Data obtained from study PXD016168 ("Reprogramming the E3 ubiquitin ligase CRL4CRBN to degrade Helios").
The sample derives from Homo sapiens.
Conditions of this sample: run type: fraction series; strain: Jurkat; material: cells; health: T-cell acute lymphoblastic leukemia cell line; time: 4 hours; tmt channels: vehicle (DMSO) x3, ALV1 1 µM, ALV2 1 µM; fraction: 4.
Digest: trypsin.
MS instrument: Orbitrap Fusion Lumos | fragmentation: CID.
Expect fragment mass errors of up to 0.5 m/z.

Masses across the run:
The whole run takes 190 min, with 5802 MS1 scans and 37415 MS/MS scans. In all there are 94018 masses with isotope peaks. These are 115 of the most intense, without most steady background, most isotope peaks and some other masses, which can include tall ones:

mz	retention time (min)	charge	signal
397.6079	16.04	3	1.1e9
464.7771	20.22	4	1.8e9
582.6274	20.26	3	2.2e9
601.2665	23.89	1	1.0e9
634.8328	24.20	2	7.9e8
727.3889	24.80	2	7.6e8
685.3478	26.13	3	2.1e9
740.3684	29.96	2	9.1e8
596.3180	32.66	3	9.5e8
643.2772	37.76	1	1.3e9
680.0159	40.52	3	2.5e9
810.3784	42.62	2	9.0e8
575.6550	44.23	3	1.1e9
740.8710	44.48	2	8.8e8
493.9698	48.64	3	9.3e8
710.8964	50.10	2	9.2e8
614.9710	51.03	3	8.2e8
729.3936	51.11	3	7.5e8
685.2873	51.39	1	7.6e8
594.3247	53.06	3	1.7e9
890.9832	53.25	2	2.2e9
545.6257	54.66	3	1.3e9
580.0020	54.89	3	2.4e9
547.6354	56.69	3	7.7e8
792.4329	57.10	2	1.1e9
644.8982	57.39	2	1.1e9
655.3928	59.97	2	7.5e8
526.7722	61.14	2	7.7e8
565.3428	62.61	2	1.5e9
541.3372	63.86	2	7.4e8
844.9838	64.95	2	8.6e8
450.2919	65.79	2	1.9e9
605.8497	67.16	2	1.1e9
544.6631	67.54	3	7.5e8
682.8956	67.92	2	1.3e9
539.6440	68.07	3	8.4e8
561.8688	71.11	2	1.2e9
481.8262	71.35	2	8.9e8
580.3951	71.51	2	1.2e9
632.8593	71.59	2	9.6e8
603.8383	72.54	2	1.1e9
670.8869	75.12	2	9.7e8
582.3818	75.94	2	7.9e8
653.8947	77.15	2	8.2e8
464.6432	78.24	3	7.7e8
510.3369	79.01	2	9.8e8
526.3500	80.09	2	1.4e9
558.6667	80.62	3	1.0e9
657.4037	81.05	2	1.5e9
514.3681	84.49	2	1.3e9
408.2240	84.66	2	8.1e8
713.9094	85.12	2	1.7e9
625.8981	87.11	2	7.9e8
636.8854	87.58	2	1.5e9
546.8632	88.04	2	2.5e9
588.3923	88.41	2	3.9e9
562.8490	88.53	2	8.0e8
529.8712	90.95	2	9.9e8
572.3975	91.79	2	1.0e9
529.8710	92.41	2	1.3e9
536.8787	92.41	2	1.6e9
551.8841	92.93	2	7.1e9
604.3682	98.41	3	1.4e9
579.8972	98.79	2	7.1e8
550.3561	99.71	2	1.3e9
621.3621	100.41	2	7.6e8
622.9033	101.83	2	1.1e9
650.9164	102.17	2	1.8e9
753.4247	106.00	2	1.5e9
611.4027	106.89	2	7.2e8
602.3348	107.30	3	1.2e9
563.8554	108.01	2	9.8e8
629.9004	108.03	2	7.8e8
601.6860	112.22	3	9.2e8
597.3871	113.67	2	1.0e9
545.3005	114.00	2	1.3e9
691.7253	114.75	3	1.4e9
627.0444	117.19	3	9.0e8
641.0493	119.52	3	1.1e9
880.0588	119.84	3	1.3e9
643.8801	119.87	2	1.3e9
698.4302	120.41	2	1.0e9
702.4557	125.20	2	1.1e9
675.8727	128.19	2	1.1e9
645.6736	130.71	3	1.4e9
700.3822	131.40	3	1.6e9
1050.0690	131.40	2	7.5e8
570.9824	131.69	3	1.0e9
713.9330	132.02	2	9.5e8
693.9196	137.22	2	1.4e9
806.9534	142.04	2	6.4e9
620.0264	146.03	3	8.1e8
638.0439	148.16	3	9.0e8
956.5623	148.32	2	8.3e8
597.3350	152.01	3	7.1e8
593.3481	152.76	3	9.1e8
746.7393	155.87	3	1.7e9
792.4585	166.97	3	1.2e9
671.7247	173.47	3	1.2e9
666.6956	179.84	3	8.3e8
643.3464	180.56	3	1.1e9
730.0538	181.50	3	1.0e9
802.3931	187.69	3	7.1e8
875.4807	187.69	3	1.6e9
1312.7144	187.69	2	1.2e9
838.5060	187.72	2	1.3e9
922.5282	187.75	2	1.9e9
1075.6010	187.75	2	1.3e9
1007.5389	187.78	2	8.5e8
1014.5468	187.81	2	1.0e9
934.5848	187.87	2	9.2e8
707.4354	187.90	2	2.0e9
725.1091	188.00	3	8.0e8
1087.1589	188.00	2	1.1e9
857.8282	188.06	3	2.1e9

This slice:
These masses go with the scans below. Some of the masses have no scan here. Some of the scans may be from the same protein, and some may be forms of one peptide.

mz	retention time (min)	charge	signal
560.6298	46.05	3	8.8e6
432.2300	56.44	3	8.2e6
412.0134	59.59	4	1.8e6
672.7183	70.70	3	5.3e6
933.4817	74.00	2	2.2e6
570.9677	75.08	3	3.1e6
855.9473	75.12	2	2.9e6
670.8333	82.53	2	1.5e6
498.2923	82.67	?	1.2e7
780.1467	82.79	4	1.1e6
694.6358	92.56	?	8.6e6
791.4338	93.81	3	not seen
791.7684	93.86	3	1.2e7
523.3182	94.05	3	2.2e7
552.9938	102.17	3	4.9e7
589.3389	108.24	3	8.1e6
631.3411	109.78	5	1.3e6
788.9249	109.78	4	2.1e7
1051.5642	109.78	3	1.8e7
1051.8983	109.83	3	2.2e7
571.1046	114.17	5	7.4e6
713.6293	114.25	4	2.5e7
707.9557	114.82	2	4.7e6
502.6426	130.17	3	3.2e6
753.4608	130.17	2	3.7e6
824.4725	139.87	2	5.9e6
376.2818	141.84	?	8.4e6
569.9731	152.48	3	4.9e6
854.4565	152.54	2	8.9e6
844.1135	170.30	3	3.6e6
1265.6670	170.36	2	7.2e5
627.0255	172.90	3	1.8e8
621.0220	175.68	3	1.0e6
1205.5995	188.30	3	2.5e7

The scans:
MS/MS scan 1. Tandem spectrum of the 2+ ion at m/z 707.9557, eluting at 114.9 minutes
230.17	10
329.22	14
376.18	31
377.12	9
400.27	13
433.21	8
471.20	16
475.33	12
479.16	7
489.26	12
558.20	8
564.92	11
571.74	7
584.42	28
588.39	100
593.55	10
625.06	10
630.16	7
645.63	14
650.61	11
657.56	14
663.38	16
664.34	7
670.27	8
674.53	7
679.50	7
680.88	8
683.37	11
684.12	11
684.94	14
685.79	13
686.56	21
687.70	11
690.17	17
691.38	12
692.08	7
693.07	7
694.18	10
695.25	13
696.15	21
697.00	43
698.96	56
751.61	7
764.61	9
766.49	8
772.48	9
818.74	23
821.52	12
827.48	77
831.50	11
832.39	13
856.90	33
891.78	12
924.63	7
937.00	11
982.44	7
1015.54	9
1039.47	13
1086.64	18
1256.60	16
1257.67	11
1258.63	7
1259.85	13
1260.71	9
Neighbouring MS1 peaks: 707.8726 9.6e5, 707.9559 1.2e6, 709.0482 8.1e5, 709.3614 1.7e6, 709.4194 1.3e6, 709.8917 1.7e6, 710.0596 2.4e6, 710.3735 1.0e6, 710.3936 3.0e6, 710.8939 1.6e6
Proposed peptide: [+229.1629]-VAALQN[+0.9840]LVK[+229.1629]
Est. probability: 98%
Ions assigned: 588.39: y3, 827.48: b6, 698.96: precursor-H2O++, 376.18: y1, 584.42: b4, 1086.64: y8, 471.20: b3, 329.22: b1, 400.27: b2, 1039.47: b8, 475.33: y2, 831.50: y5, 1015.54: y7, 377.12: y1 iso1

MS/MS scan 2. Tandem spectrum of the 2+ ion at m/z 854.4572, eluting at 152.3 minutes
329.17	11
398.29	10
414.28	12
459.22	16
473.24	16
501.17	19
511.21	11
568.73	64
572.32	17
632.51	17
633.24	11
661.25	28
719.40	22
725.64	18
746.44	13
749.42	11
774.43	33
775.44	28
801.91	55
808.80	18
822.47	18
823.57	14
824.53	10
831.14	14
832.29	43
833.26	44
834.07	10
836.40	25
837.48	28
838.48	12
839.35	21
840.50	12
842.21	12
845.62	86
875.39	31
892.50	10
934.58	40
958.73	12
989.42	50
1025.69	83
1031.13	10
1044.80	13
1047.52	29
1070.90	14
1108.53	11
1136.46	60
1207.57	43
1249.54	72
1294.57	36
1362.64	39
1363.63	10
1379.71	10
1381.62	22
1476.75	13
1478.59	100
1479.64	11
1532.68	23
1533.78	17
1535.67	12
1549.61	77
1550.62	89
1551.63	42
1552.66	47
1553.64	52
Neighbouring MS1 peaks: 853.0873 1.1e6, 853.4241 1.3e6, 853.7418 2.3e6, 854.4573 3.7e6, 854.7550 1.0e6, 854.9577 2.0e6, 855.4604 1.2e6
Proposed peptide: [+229.1629]-PSSC[+57.0215]LTNFLLNGR
Est. probability: 99%
Ions assigned: 845.62: precursor-H2O++, 1249.54: b9, 1136.46: b8, 989.42: b7, 833.26: y7, 1207.57: y10, 934.58: y8, 1362.64: b10, 1294.57: y11, 774.43: b5, 875.39: b6, 1047.52: y9, 661.25: b4, 719.40: y6, 1381.62: y12, 501.17: b3, 572.32: y5, 459.22: y4, 473.24: a3, 1476.75: b11, 746.44: a5, 414.28: b2, 633.24: a4, 1108.53: a8, 329.17: y3-NH3, 834.07: y7 iso1

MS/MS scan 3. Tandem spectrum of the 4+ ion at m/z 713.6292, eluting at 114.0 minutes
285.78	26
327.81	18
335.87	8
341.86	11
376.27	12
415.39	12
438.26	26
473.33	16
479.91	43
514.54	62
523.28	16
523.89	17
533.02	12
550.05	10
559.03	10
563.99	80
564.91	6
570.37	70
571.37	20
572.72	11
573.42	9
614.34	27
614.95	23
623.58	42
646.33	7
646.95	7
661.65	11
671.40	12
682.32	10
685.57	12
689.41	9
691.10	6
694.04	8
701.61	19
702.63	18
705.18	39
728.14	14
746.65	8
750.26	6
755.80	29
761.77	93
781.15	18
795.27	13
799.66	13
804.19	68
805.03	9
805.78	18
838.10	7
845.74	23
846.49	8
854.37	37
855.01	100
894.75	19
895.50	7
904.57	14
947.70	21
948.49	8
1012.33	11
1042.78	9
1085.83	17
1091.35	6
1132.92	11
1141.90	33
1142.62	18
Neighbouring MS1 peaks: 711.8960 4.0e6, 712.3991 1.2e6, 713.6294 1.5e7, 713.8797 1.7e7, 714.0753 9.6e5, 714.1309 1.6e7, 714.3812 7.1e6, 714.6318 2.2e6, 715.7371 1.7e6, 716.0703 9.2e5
Proposed peptide: [+229.1629]-AHPFFESVTWENLHQQTPPK[+229.1629]
Est. probability: 99%
Ions assigned: 761.77: b17+++, 570.37: y3, 804.19: y11++, 479.91: b6++, 623.58: b9++, 854.37: y12++, 1141.90: b17++, 285.78: y3++, 438.26: b2, 947.70: y14++, 571.37: y3 iso1, 894.75: b13++, 781.15: b11++, 1085.83: y16++, 523.28: b7++, 473.33: y2, 799.66: y5 or y18-H2O+++, 533.02: y7++, 671.40: y4, 415.39: b5++, 376.27: y1, 341.86: b4++, 572.72: b8++, 1012.33: y15++, 682.32: b4, 646.33: y9++, 838.10: b12++, 1091.35: b16++

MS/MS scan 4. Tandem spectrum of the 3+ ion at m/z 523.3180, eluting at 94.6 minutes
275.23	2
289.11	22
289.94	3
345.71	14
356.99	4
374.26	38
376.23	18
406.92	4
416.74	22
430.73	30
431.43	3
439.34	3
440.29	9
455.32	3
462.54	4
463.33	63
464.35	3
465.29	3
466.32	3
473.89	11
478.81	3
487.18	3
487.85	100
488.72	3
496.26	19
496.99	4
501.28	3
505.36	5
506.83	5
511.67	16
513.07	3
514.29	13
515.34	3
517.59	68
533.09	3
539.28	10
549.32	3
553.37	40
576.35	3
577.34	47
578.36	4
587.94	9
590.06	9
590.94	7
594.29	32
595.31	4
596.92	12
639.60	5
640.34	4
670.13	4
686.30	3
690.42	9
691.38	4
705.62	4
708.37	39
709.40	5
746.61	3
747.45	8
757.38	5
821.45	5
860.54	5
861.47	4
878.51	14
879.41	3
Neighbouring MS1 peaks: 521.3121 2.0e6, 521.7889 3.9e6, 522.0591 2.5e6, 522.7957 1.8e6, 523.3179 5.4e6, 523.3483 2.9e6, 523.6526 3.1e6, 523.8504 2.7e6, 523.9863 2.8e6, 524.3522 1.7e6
Proposed peptide: [+229.1629]-PLHIGLNMSK[+229.1629]
Est. probability: 99%
Ions assigned: 487.85: b7++, 517.59: precursor-H2O+++, 463.33: y2, 577.34: b3, 553.37: b8++, 708.37: y4, 374.26: b5++, 594.29: y3, 430.73: b6++ or y6-H2O++, 289.11: b3++, 496.26: y7++, 376.23: y1, 878.51: y6, 345.71: b4++, 596.92: b9++, 690.42: b4, 440.29: b2, 587.94: b9-H2O++, 747.45: b5, 821.45: y5, 709.40: y4 iso1, 860.54: b6, 578.36: b3 iso1, 595.31: y3 iso1, 549.32: a3, 576.35: y3-H2O, 464.35: y2 iso1, 879.41: y6 iso1

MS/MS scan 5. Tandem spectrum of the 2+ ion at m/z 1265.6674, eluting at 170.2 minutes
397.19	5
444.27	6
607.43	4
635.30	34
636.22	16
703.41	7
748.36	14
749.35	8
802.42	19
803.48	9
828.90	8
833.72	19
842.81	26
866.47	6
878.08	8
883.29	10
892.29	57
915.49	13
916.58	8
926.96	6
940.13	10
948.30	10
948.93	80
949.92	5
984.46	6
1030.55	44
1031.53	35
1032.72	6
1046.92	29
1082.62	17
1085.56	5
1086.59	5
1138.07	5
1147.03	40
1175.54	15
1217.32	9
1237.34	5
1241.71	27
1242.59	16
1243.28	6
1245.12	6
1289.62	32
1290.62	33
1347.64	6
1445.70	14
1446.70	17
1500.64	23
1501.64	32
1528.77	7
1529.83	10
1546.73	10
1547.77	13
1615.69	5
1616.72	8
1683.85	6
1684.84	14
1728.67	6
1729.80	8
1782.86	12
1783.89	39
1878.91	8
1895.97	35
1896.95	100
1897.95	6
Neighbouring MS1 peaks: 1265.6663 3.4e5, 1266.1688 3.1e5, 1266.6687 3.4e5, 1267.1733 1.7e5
Proposed peptide: [+229.1629]-TLTGTVIDSGDGVTHVIPVAEGY
Est. probability: 99%
Ions assigned: 948.93: b17++, 1030.55: b8, 1147.03: b21++, 1895.97: b17, 1031.53: b8 iso1, 635.30: y6, 1289.62: b11, 1241.71: y12, 1500.64: y15, 802.42: b6, 636.22: y6 iso1, 1242.59: y12 iso1, 1175.54: b22++, 748.36: y7, 1445.70: b13, 915.49: b7, 1782.86: b16, 1546.73: b14, 803.48: b6 iso1, 916.58: b7 iso1, 1878.91: b17-NH3, 1729.80: y17 iso1, 749.35: y7 iso1, 703.41: b5, 1528.77: b14-H2O, 1683.85: b15, 1728.67: y17, 444.27: b2, 984.46: y9, 1615.69: y16, 1085.56: y10

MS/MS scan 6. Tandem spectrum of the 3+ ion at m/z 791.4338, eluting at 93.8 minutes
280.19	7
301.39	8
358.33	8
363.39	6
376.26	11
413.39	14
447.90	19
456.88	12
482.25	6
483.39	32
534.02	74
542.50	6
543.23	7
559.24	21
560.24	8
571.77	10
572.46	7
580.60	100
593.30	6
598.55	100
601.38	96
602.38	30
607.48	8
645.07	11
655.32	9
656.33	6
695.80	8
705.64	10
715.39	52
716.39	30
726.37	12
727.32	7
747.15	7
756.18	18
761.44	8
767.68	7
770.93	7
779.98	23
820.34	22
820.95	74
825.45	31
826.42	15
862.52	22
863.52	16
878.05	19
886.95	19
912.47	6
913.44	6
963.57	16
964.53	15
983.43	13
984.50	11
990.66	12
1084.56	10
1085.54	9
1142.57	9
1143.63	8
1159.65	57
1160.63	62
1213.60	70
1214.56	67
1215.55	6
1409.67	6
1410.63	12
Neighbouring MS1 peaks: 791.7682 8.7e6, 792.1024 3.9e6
Proposed peptide: [+229.1629]-QPAEAVSATEPVTFNPQK[+229.1629]
Est. probability: 99%
Ions assigned: 580.60: y8++, 598.55: b10-H2O++, 601.38: y3, 534.02: b9-H2O++, 1213.60: b10, 1214.56: b10 iso1, 1159.65: y8, 715.39: y4, 825.45: b6, 716.39: y4 iso1, 602.38: y3 iso1, 862.52: y5, 820.34: b14-H2O++, 886.95: b15++, 756.18: b13++, 963.57: y6, 826.42: b6 iso1, 413.39: b6++, 983.43: b8, 726.37: b5, 456.88: b7++, 376.26: y1, 645.07: y9++, 1084.56: b9, 705.64: b12++, 1085.54: b9 iso1, 655.32: b4, 1142.57: y8-NH3, 607.48: b10++, 301.39: y3++, 695.80: y10++, 543.23: b9++, 727.32: b5 iso1, 1409.67: b12, 912.47: b7, 482.25: y6++

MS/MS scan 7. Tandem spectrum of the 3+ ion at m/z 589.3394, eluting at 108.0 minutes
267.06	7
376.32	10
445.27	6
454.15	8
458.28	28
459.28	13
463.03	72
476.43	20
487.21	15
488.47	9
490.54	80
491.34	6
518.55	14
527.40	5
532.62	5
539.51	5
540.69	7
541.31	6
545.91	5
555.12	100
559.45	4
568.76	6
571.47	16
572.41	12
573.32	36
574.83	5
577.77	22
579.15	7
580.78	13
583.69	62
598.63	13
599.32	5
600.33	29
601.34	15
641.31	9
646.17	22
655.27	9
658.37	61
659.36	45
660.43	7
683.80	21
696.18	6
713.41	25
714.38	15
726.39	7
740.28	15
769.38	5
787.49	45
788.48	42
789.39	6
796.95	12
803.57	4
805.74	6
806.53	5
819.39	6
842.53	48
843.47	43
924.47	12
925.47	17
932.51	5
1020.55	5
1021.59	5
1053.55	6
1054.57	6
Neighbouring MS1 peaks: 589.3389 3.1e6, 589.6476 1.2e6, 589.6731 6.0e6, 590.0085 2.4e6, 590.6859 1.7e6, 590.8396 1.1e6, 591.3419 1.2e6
Proposed peptide: [+229.1629]-EQILEHESLGLLR
Est. probability: 99%
Ions assigned: 555.12: b7++, 490.54: b6++, 463.03: y8++, 658.37: y6, 842.53: b5, 787.49: y7, 600.33: b3, 458.28: y4, 713.41: b4, 683.80: b10++, 571.47: y5, 601.34: b3 iso1, 487.21: b2, 740.28: b11++, 714.38: b4 iso1, 598.63: b8++, 924.47: y8, 655.27: b9++, 1053.55: y9, 527.40: y9++, 769.38: y7-H2O, 574.83: y10-H2O++, 545.91: b7-H2O++

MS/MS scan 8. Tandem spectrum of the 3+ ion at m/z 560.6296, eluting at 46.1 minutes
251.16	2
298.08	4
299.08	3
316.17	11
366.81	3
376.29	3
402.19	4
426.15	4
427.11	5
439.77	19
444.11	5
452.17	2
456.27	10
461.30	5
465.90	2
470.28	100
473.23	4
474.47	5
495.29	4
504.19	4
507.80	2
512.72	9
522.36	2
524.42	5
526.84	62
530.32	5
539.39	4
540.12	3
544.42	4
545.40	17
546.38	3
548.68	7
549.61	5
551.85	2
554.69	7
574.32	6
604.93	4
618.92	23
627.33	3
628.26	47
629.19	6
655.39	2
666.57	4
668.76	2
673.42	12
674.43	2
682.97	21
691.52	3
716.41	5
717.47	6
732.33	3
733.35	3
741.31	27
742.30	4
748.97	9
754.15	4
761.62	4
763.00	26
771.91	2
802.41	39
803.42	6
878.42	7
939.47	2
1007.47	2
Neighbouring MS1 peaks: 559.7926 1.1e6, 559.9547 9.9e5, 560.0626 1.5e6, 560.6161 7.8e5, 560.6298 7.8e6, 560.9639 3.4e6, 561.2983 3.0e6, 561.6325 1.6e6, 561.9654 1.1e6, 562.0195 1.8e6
Proposed peptide: [+229.1629]-AATTVEHLAIQC[+57.0215]H
Est. probability: 99%
Ions assigned: 470.28: b7++, 526.84: b8++, 628.26: y5, 802.41: b6, 741.31: y6, 763.00: b12++, 618.92: b10++, 682.97: b11++, 439.77: y7++, 673.42: b5, 316.17: y2, 456.27: b3-NH3, 878.42: y7, 803.42: b6 iso1, 629.19: y5 iso1, 574.32: b4, 444.11: y3, 427.11: y3-NH3, 298.08: y2-H2O, 742.30: y6 iso1, 473.23: b3, 426.15: y3-H2O, 504.19: y8++, 1007.47: y8, 939.47: b7, 674.43: b5 iso1

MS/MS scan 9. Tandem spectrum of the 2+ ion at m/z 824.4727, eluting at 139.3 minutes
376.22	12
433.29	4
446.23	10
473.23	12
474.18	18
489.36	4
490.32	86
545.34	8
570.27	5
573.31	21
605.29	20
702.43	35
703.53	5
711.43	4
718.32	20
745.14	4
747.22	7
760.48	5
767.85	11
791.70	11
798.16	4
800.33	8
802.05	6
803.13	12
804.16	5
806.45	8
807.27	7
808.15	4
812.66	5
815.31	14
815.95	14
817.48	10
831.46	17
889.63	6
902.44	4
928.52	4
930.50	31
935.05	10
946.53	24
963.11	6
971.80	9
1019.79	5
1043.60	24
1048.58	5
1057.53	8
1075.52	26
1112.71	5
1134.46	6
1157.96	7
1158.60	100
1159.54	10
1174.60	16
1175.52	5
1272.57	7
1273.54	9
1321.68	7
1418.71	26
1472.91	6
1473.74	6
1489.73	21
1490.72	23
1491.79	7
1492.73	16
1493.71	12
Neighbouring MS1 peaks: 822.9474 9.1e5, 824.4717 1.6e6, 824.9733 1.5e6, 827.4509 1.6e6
Proposed peptide: [+229.1629]-PFVEEVIDNK[+229.1629]
Est. probability: 99%
Ions assigned: 1158.60: b8, 490.32: y2, 702.43: b4, 930.50: b6, 1075.52: y7, 1043.60: b7, 946.53: y6, 573.31: b3, 605.29: y3, 718.32: y4, 474.18: b2, 831.46: b5, 1174.60: y8, 815.31: precursor-H2O++, 473.23: y2-NH3, 376.22: y1, 446.23: a2, 1159.54: b8 iso1, 817.48: y5, 545.34: a3, 1057.53: y7-H2O, 1272.57: b9, 1321.68: y9, 703.53: b4 iso1, 1175.52: y8 iso1, 928.52: y6-H2O, 902.44: a6

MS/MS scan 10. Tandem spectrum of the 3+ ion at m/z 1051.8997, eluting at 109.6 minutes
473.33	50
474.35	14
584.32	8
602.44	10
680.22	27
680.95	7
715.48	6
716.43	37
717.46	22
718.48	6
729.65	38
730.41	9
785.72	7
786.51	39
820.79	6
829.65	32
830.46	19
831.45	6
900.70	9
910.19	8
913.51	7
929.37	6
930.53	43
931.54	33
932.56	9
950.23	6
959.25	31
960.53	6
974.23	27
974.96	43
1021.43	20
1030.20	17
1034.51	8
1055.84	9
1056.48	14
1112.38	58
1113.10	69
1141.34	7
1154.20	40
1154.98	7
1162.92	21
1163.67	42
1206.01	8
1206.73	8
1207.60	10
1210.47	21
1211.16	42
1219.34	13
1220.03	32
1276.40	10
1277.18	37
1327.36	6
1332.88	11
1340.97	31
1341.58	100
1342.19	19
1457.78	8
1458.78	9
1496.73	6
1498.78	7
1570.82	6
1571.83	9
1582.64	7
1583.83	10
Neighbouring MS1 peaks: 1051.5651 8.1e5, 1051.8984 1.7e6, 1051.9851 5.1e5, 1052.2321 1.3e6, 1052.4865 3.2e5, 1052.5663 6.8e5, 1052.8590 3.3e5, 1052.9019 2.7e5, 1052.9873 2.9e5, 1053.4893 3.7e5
Proposed peptide: [+229.1629]-SK[+229.1629]PESNEQVLSC[+57.0215]EYITLNEPK[+229.1629] via the M+1 peak
Est. probability: 80%
Lower-ranked matches: [+229.1629]-SK[+229.1629]PESN[+0.9840]EQVLSC[+57.0215]EYITLNEPK[+229.1629] (10%); [+229.1629]-SK[+229.1629]PESNEQVLSC[+57.0215]EYITLN[+0.9840]EPK[+229.1629] (5%)
The extra dalton could be deamidation or an isotope peak.
Ions assigned, assuming the first: 1112.38: b15++, 473.33: y2, 930.53: y6, 729.65: b9++, 716.43: y4, 931.54: y6 iso1, 829.65: y5 or b11++, 1340.97: b19++, 974.23: b13++, 680.22: b8++, 717.46: y4 iso1, 1162.92: b16++, 474.35: y2 iso1, 1219.34: b17++, 1276.40: b18++, 602.44: y3, 1055.84: b14++, 900.70: b4 or b12-H2O++, 1458.78: b9 iso1, 1206.73: y8, 584.32: y3-H2O, 1457.78: b9, 913.51: y6-NH3, 1582.64: y11, 1570.82: b10

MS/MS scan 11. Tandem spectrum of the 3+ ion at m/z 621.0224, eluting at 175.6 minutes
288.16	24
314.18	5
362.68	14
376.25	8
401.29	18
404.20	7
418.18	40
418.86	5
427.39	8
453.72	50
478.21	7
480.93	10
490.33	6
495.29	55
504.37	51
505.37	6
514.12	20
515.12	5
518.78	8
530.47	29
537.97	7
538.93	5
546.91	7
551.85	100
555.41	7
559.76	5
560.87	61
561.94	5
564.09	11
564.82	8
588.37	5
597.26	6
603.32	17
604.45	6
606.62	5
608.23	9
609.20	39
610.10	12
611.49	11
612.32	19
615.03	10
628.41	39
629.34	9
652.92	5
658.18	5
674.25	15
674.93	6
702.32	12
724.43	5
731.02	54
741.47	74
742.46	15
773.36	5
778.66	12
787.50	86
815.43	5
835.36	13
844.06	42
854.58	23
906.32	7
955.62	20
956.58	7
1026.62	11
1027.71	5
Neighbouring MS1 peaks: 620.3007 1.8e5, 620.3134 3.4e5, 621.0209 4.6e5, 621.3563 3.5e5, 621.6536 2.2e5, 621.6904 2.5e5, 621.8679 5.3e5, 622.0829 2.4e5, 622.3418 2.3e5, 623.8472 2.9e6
Proposed peptide: [+229.1629]-HD[-18.0106]ADGQATLLNLLLR
Est. probability: 40%
Lower-ranked matches: [+229.1629]-HDAD[-18.0106]GQATLLNLLLR (40%); another sequence or form (20%)
The fragments leave the site open.
Ions assigned, assuming the first: 551.85: b9-H2O++, 787.50: b13++, 741.47: y6, 560.87: b9++, 495.29: b8-H2O++, 731.02: b12++, 504.37: b8++, 453.72: b7++, 844.06: b14++, 418.18: b6++, 628.41: y5, 288.16: y2, 854.58: y7, 955.62: y8, 514.12: y9++, 401.29: y3, 742.46: y6 iso1, 674.25: b11++, 835.36: b6, 1026.62: y9, 615.03: precursor-H2O+++, 608.23: b10-H2O++, 629.34: y5 iso1, 906.32: b7, 478.21: y8++, 956.58: y8 iso1, 1027.71: y9 iso1, 724.43: y6-NH3

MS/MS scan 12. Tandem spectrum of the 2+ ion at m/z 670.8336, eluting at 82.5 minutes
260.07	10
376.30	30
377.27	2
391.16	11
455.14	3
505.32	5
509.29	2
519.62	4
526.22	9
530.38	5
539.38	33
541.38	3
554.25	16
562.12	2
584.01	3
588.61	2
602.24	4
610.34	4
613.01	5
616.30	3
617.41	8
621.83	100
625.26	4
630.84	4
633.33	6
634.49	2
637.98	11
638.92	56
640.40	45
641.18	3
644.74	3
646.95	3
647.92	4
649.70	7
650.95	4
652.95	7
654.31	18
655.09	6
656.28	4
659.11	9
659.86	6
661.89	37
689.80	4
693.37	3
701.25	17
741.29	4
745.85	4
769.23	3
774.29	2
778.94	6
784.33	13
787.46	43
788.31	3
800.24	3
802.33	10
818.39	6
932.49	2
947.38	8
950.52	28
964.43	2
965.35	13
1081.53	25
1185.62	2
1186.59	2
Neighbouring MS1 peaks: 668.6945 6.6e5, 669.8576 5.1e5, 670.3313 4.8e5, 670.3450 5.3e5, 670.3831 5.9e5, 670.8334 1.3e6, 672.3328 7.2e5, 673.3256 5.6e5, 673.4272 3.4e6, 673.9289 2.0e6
Proposed peptide: VC[+57.0215]MYFTYK[+229.1629]
Est. probability: 99%
Ions assigned: 640.40: y3, 787.46: y4, 661.89: precursor-H2O++, 539.38: y2, 376.30: y1, 950.52: y5, 1081.53: y6, 701.25: b5, 554.25: b4, 784.33: b6-H2O, 965.35: b7, 391.16: b3, 260.07: b2, 802.33: b6, 526.22: a4, 947.38: b7-H2O, 788.31: y4 iso1, 541.38: y6++, 774.29: a6, 377.27: y1 iso1, 932.49: y5-H2O

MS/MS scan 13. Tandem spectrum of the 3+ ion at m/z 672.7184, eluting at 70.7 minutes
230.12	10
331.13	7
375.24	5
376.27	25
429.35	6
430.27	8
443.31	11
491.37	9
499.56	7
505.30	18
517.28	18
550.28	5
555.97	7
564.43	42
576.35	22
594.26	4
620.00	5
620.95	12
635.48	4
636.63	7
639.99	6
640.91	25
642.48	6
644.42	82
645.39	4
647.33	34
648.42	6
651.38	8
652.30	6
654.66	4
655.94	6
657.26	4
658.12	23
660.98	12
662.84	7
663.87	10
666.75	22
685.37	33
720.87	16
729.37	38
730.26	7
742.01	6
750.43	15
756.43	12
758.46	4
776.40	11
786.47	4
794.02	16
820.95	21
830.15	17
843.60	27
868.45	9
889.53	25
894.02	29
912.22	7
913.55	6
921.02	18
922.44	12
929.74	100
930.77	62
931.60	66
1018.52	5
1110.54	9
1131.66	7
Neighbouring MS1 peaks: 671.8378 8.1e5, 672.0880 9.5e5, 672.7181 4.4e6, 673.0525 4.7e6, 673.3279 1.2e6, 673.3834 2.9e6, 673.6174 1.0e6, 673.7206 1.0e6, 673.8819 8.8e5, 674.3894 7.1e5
Proposed peptide: [+229.1629]-TVSPDRLELEAAQ[+0.9840]K[+229.1629]
Est. probability: 99%
Ions assigned: 644.42: y9++, 564.43: b8++, 729.37: b5, 647.33: y4, 685.37: b10++, 843.60: y13++, 889.53: y6, 376.27: y1, 576.35: y3, 666.75: precursor-H2O+++, 820.95: b13++, 517.28: b3, 505.30: y2, 794.02: y12++, 720.87: b11++, 750.43: y11++, 756.43: b12++, 620.95: b9++, 443.31: b6++, 776.40: y5, 868.45: b6-NH3, 430.27: b2, 730.26: b5 iso1, 1131.66: y8, 331.13: b1, 648.42: y4 iso1, 1018.52: y7, 758.46: y5-H2O, 635.48: y9-H2O++

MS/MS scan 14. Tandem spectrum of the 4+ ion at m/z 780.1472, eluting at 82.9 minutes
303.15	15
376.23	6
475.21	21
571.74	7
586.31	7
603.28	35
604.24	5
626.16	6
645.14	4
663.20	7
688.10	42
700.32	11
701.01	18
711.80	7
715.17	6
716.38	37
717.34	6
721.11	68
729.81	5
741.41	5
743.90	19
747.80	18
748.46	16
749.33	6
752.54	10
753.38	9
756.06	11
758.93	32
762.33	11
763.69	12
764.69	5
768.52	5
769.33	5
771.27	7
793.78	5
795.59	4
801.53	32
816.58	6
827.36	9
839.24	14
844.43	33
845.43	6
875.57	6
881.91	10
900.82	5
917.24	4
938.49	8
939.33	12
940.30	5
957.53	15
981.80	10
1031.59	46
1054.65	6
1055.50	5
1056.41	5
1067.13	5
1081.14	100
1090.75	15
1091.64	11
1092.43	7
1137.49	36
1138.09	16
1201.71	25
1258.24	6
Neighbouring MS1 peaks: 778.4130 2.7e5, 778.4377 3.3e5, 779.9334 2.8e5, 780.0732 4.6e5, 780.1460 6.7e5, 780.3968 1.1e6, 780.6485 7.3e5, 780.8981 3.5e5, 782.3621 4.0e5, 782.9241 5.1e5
Proposed peptide: K[+229.1629]FAC[+57.0215]NGTVIEHPEYGEVIQLQGDQR
Est. probability: 90%
Lower-ranked matches: [+229.1629]-KFAC[+57.0215]NGTVIEHPEYGEVIQLQGDQR (10%)
The fragments leave the site open.
Ions assigned, assuming the first: 1081.14: b17++, 721.11: b17+++, 1031.59: b16++, 688.10: b16+++, 716.38: y6, 1137.49: b18++, 603.28: y5, 844.43: y7, 758.93: b18+++ or y13-H2O++, 801.53: b19+++, 1201.71: b19++, 475.21: y4, 743.90: b11++, 303.15: y2, 957.53: y8, 839.24: b20+++, 939.33: b23+++, 881.91: b21+++, 981.80: b24+++, 827.36: y7-NH3, 938.49: b14++, 586.31: y5-NH3, 816.58: y14++, 717.34: y6 iso1, 1258.24: b20++, 845.43: y7 iso1, 604.24: y5 iso1

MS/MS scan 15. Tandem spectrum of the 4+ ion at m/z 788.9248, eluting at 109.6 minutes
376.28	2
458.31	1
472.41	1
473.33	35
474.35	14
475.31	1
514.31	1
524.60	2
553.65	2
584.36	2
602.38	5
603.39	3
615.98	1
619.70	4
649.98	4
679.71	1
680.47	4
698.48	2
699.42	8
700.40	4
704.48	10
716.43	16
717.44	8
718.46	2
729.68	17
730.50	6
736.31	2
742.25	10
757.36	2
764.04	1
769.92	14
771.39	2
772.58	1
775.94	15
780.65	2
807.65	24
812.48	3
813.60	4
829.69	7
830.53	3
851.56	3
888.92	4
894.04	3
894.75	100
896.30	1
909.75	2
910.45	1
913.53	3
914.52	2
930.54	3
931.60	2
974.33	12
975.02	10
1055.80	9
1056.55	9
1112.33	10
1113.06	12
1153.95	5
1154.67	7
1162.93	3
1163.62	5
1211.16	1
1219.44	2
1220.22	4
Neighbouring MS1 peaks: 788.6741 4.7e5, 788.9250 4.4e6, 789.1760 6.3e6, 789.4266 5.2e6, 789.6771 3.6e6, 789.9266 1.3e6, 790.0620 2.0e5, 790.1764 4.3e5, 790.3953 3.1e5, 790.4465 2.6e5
Proposed peptide: [+229.1629]-SK[+229.1629]PESNEQVLSC[+57.0215]EYITLNEPK[+229.1629]
Est. probability: 99%
Ions assigned: 473.33: y2, 729.68: b9++, 716.43: y4, 474.35: y2 iso1, 974.33: b13++, 1112.33: b15++, 1055.80: b14++, 699.42: y4-NH3, 717.44: y4 iso1, 602.38: y3, 700.40: y4-NH3 iso1, 913.53: y6-NH3, 812.48: y5-NH3, 1162.93: b16++, 930.54: y6, 914.52: y6-NH3 iso1, 909.75: b12++

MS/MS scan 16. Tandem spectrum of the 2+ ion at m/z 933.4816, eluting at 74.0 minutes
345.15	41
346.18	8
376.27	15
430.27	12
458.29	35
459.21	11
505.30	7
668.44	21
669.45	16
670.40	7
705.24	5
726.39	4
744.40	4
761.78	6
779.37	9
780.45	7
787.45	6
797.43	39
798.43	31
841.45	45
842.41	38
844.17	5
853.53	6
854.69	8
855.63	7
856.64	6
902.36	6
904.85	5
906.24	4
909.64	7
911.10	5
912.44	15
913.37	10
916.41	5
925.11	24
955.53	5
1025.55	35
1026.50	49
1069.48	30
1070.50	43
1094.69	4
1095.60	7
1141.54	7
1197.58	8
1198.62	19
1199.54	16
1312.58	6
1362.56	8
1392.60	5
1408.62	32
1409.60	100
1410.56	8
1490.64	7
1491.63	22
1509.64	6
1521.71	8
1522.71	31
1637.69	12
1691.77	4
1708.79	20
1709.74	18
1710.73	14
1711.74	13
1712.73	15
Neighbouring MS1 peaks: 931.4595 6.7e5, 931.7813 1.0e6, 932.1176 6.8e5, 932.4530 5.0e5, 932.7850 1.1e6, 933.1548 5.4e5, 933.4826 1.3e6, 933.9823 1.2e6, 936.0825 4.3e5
Proposed peptide: [+229.1629]-DLPNGDIDEYEK[+229.1629]
Est. probability: 99%
Ions assigned: 841.45: b6, 345.15: b1, 797.43: y4, 458.29: b2, 1025.55: y6, 1408.62: y10, 1069.48: b8, 668.44: y3, 1198.62: b9, 1199.54: b9 iso1, 376.27: y1, 912.44: y5, 430.27: a2, 459.21: b2 iso1, 913.37: y5 iso1, 779.37: y4-H2O, 1197.58: y8, 1521.71: y11, 505.30: y2, 1490.64: b11, 726.39: b5

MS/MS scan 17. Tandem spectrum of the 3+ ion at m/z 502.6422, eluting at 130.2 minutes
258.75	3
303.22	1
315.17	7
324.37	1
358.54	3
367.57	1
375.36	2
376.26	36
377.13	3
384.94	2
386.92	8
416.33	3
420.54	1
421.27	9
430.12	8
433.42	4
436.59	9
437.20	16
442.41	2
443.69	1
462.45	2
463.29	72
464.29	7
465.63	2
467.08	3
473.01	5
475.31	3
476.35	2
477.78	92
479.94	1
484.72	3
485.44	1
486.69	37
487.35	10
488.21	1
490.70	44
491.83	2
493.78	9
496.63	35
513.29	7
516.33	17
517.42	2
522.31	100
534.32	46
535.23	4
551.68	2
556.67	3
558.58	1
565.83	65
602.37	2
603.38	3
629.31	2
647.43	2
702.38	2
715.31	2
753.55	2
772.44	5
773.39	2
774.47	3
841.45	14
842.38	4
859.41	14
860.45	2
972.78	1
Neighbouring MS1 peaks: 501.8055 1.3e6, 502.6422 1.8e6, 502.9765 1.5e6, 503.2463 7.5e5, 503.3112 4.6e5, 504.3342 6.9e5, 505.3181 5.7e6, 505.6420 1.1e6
Proposed peptide: [+229.1629]-VIC[+57.0215]LGSLASK[+229.1629]
Est. probability: 99%
Ions assigned: 522.31: b8++, 477.78: b7-H2O++, 463.29: y2, 565.83: b9++, 534.32: y3, 486.69: b7++, 376.26: y1, 496.63: precursor-H2O+++, 516.33: y3-H2O, 859.41: b6, 841.45: b6-H2O, 421.27: b6-H2O++, 386.92: b5++, 430.12: b6++, 464.29: y2 iso1, 513.29: b8-H2O++, 772.44: b5, 842.38: b6-H2O iso1, 535.23: y3 iso1, 377.13: y1 iso1, 774.47: y6-NH3, 629.31: y4-H2O, 517.42: y3-H2O iso1, 773.39: b5 iso1, 715.31: b4, 860.45: b6 iso1

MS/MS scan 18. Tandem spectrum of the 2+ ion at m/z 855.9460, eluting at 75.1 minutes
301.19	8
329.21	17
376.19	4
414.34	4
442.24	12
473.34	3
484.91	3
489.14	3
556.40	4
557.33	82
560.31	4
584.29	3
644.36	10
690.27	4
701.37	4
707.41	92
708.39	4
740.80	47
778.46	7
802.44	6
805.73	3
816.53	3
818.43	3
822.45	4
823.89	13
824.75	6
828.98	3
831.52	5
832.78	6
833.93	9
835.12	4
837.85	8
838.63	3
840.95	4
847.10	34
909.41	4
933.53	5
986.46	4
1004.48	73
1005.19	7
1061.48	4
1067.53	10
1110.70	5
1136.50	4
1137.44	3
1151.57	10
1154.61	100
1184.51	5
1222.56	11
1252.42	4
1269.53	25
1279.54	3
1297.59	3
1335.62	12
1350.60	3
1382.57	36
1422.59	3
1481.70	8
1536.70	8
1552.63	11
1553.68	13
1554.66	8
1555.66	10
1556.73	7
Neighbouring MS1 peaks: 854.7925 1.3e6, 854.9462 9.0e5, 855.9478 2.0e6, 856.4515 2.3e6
Proposed peptide: [+229.1629]-VIDSGTSDFALSNR
Est. probability: 99%
Ions assigned: 1154.61: y11, 707.41: y6, 557.33: b3, 1004.48: b8, 1382.57: y13, 847.10: precursor-H2O++, 1269.53: y12, 329.21: b1, 1335.62: b11, 442.24: b2, 1222.56: b10, 644.36: b4, 1151.57: b9, 1067.53: y10, 301.19: a1, 1536.70: b13, 802.44: b6, 376.19: y3, 414.34: a2, 1136.50: y11-H2O, 909.41: y8, 690.27: y6-NH3, 708.39: y6 iso1, 701.37: b5, 560.31: y5, 1252.42: y12-NH3, 986.46: b8-H2O, 822.45: y7, 489.14: y4, 1422.59: b12

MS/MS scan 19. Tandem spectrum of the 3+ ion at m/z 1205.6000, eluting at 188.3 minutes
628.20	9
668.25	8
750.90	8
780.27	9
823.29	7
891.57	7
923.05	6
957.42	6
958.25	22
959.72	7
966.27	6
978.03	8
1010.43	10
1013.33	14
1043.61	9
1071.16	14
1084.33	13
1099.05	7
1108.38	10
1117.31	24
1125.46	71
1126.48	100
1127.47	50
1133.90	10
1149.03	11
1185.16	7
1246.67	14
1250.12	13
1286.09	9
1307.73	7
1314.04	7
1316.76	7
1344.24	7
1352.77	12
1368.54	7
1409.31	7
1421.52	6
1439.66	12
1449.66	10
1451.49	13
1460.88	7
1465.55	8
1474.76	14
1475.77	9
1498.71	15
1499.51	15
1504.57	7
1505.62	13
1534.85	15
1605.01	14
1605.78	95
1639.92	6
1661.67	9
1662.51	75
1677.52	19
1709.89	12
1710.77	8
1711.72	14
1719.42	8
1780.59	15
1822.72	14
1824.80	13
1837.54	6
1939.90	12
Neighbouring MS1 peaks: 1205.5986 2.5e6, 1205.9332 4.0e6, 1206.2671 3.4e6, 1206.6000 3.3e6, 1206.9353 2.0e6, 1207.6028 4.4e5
Proposed peptide: [+229.1629]-YTNSSTEIPEFPIAPEIALELLM[+15.9949]AANFLDC[+57.0215]
Est. probability: 60%
Lower-ranked matches: another sequence or form (40%)
Ions assigned: 1125.46: b8, 1498.71: b11, 1474.76: b25++, 1605.01: b27++, 1709.89: b29-H2O++, 1661.67: b28++, 1465.55: b25-H2O++, 668.25: y5, 957.42: y8

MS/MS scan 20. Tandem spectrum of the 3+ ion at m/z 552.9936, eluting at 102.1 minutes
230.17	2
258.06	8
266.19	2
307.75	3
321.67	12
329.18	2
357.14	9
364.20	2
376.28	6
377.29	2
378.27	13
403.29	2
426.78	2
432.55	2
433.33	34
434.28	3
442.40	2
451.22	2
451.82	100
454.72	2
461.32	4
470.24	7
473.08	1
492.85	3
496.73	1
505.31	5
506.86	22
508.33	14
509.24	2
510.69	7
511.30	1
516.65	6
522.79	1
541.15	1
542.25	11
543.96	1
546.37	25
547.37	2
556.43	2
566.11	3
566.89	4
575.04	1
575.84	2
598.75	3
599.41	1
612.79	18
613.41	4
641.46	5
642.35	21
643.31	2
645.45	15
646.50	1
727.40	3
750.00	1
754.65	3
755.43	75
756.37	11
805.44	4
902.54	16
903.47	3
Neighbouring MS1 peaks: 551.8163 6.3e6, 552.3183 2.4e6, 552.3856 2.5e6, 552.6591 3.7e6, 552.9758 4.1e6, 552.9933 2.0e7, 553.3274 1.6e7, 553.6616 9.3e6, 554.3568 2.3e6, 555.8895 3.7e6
Proposed peptide: [+229.1629]-FQHLPC[+57.0215]VLGK[+229.1629]
Est. probability: 99%
Ions assigned: 451.82: y6++, 755.43: b4, 433.33: y2, 546.37: y3, 506.86: b6++, 642.35: b3, 612.79: b8++, 902.54: y6, 645.45: y4, 508.33: y7++, 378.27: b4++, 321.67: b3++, 756.37: b4 iso1, 376.28: y1, 505.31: b2, 805.44: y5, 903.47: y6 iso1, 434.28: y2 iso1, 727.40: a4, 643.31: b3 iso1, 556.43: b7++, 547.37: y3 iso1, 426.78: b5++, 646.50: y4 iso1

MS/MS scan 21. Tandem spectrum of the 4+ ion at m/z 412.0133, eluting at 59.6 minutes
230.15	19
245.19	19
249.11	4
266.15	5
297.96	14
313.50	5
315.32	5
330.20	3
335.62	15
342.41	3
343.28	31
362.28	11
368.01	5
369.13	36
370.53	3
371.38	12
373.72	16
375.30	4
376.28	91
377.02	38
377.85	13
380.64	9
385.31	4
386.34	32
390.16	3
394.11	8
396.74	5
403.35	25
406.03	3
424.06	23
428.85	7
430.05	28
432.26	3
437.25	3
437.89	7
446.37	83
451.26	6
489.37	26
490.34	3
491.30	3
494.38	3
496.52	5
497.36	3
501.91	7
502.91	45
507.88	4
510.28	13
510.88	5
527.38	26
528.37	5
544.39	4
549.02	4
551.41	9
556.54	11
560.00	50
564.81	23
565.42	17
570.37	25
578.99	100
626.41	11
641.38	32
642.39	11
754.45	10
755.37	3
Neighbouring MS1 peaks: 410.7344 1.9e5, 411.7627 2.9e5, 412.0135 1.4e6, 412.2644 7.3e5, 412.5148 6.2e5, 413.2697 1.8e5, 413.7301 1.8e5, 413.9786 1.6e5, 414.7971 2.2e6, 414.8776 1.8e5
Proposed peptide: [+229.1629]-LALNLHQHLK[+229.1629]
Est. probability: 99%
Ions assigned: 578.99: b8++, 376.28: y1, 446.37: y5++ or b6++, 560.00: y7++, 502.91: y6++, 386.34: a2, 641.38: b4, 343.28: b1, 489.37: y2, 527.38: b3, 245.19: y2++, 373.72: y7+++, 510.28: b7++, 626.41: y3, 642.39: b4 iso1, 754.45: y4, 528.37: b3 iso1, 315.32: a1, 490.34: y2 iso1, 755.37: y4 iso1

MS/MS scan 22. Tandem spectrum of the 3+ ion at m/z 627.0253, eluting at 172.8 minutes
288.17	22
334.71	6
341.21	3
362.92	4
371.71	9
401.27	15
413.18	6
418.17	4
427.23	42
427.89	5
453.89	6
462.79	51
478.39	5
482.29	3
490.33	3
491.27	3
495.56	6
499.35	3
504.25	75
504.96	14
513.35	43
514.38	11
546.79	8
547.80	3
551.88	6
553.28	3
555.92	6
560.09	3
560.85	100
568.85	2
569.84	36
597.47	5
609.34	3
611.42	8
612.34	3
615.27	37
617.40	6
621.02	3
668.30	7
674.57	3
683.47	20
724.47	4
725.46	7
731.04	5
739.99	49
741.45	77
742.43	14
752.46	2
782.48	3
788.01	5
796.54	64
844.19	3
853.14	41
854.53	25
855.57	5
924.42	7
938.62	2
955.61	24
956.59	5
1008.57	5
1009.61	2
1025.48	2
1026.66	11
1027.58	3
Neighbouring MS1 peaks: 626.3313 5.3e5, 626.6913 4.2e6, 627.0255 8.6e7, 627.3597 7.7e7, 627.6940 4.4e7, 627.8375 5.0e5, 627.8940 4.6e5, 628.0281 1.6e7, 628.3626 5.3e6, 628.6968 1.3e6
Proposed peptide: [+229.1629]-HDADGQATLLNLLLR
Est. probability: 99%
Ions assigned: 560.85: b9-H2O++, 741.45: y6, 504.25: b8-H2O++, 796.54: b13++, 462.79: b7++, 739.99: b12++, 513.35: b8++, 427.23: b6++, 853.14: b14++, 569.84: b9++, 854.53: y7, 955.61: y8, 288.17: y2, 683.47: b11++, 401.27: y3, 742.43: y6 iso1, 504.96: y9-H2O++ or b8-NH3++, 514.38: y4, 1026.66: y9, 371.71: y6++, 611.42: y5-NH3, 924.42: b7, 725.46: b5, 668.30: b4, 956.59: y8 iso1, 855.57: y7 iso1, 478.39: y8++, 724.47: y6-NH3, 553.28: b3, 1027.58: y9 iso1, 612.34: y5-NH3 iso1, 482.29: b2, 938.62: y8-NH3, 1025.48: b8

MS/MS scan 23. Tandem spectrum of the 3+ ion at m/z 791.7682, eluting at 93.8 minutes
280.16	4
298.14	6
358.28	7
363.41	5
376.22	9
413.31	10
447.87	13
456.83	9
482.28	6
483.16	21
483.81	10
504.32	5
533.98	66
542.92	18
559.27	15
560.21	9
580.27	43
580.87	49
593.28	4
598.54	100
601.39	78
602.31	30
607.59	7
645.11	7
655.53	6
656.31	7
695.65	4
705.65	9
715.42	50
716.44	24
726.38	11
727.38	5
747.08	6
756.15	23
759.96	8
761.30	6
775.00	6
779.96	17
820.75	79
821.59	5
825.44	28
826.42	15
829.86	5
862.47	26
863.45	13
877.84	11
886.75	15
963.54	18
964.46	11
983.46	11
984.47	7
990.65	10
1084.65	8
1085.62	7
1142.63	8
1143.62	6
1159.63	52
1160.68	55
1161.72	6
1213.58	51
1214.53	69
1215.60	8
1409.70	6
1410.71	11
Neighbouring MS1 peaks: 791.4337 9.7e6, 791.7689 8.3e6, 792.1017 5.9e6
Proposed peptide: [+229.1629]-QPAEAVSATEPVTFNPQK[+229.1629] via the M+1 peak
Est. probability: 99%
Ions assigned: 598.54: b10-H2O++, 820.75: b14-H2O++, 601.39: y3, 533.98: b9-H2O++, 1159.63: y8, 1213.58: b10, 715.42: y4, 580.27: y8++, 602.31: y3 iso1, 825.44: b6, 862.47: y5, 716.44: y4 iso1, 756.15: b13++, 542.92: b9++, 963.54: y6, 886.75: b15++, 826.42: b6 iso1, 863.45: y5 iso1, 964.46: y6 iso1, 726.38: b5, 983.46: b8, 413.31: b6++, 456.83: b7++, 376.22: y1, 705.65: b12++, 1084.65: b9, 1142.63: y8-NH3, 607.59: b10++, 656.31: b11++, 984.47: b8 iso1, 1085.62: b9 iso1, 645.11: y9++, 1409.70: b12, 482.28: y6++, 747.08: b13-H2O++, 1143.62: y8-NH3 iso1, 829.86: b14++, 504.32: y2, 727.38: b5 iso1, 695.65: y10++

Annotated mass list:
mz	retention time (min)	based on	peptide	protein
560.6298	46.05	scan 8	[+229.1629]-AATTVEHLAIQC[+57.0215]H	DDX50
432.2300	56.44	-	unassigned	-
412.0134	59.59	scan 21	[+229.1629]-LALNLHQHLK[+229.1629]	FAN1
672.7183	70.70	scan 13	[+229.1629]-TVSPDRLELEAAQ[+0.9840]K[+229.1629]	KPNB1
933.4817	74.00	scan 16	[+229.1629]-DLPNGDIDEYEK[+229.1629]	DDX50
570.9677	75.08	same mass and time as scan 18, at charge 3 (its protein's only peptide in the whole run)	[+229.1629]-VIDSGTSDFALSNR	MAN2A2 (rests on one peptide)
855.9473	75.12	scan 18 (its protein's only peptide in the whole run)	[+229.1629]-VIDSGTSDFALSNR	MAN2A2 (rests on one peptide)
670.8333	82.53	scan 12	VC[+57.0215]MYFTYK[+229.1629]	ELOC
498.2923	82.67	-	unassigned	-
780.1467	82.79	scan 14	K[+229.1629]FAC[+57.0215]NGTVIEHPEYGEVIQLQGDQR (site uncertain)	EIF1B (or a close relative)
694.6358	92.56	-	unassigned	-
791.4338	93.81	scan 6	[+229.1629]-QPAEAVSATEPVTFNPQK[+229.1629]	NPHP4
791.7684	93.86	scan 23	[+229.1629]-QPAEAVSATEPVTFNPQK[+229.1629] via the M+1 peak	NPHP4
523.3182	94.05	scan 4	[+229.1629]-PLHIGLNMSK[+229.1629]	GLMN
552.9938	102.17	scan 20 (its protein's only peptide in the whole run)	[+229.1629]-FQHLPC[+57.0215]VLGK[+229.1629]	TRIM4 (rests on one peptide)
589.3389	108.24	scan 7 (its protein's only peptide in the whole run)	[+229.1629]-EQILEHESLGLLR	ATR (rests on one peptide)
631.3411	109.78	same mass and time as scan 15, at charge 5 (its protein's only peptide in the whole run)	[+229.1629]-SK[+229.1629]PESNEQVLSC[+57.0215]EYITLNEPK[+229.1629]	TRUB1 (rests on one peptide)
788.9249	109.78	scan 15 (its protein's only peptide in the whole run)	[+229.1629]-SK[+229.1629]PESNEQVLSC[+57.0215]EYITLNEPK[+229.1629]	TRUB1 (rests on one peptide)
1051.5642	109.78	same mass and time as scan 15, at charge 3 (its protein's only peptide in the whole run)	[+229.1629]-SK[+229.1629]PESNEQVLSC[+57.0215]EYITLNEPK[+229.1629]	TRUB1 (rests on one peptide)
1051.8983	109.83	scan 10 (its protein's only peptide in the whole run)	[+229.1629]-SK[+229.1629]PESNEQVLSC[+57.0215]EYITLNEPK[+229.1629] via the M+1 peak (uncertain)	TRUB1 (rests on one peptide)
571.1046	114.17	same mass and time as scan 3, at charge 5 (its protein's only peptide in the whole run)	[+229.1629]-AHPFFESVTWENLHQQTPPK[+229.1629]	PDPK1 (or a close relative) (rests on one peptide)
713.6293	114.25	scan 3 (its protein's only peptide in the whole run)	[+229.1629]-AHPFFESVTWENLHQQTPPK[+229.1629]	PDPK1 (or a close relative) (rests on one peptide)
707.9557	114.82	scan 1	[+229.1629]-VAALQN[+0.9840]LVK[+229.1629]	KPNB1
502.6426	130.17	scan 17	[+229.1629]-VIC[+57.0215]LGSLASK[+229.1629]	FAN1
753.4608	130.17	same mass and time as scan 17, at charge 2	[+229.1629]-VIC[+57.0215]LGSLASK[+229.1629]	FAN1
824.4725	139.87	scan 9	[+229.1629]-PFVEEVIDNK[+229.1629]	GLMN
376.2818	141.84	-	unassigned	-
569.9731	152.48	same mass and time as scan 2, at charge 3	[+229.1629]-PSSC[+57.0215]LTNFLLNGR	INTS13
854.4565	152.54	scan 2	[+229.1629]-PSSC[+57.0215]LTNFLLNGR	INTS13
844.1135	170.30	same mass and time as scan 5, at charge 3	[+229.1629]-TLTGTVIDSGDGVTHVIPVAEGY	ACTR3
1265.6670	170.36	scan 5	[+229.1629]-TLTGTVIDSGDGVTHVIPVAEGY	ACTR3
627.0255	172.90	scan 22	[+229.1629]-HDADGQATLLNLLLR	PSMD3
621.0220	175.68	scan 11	[+229.1629]-HD[-18.0106]ADGQATLLNLLLR (site uncertain)	PSMD3
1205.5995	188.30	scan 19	[+229.1629]-YTNSSTEIPEFPIAPEIALELLM[+15.9949]AANFLDC[+57.0215] (uncertain)	ELOC, if the peptide is right

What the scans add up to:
- Scans 1 and 13: 2 peptides of Importin subunit beta-1 (KPNB1, Q14974). These scans cover residues 10-23 and 235-243 of its 876 residues.
- Scans 4 and 9: 2 peptides of Glomulin (GLMN, Q92990). These scans cover residues 186-195 and 508-517 of its 594 residues.
- Scans 8 and 16: 2 peptides of ATP-dependent RNA helicase DDX50 (DDX50, Q9BQ39). These scans cover residues 95-106 and 358-370 of its 737 residues.
- Scans 17 and 21: 2 peptides of Fanconi-associated nuclease 1 (FAN1, Q9Y2M0). These scans cover residues 149-158 and 711-720 of its 1017 residues.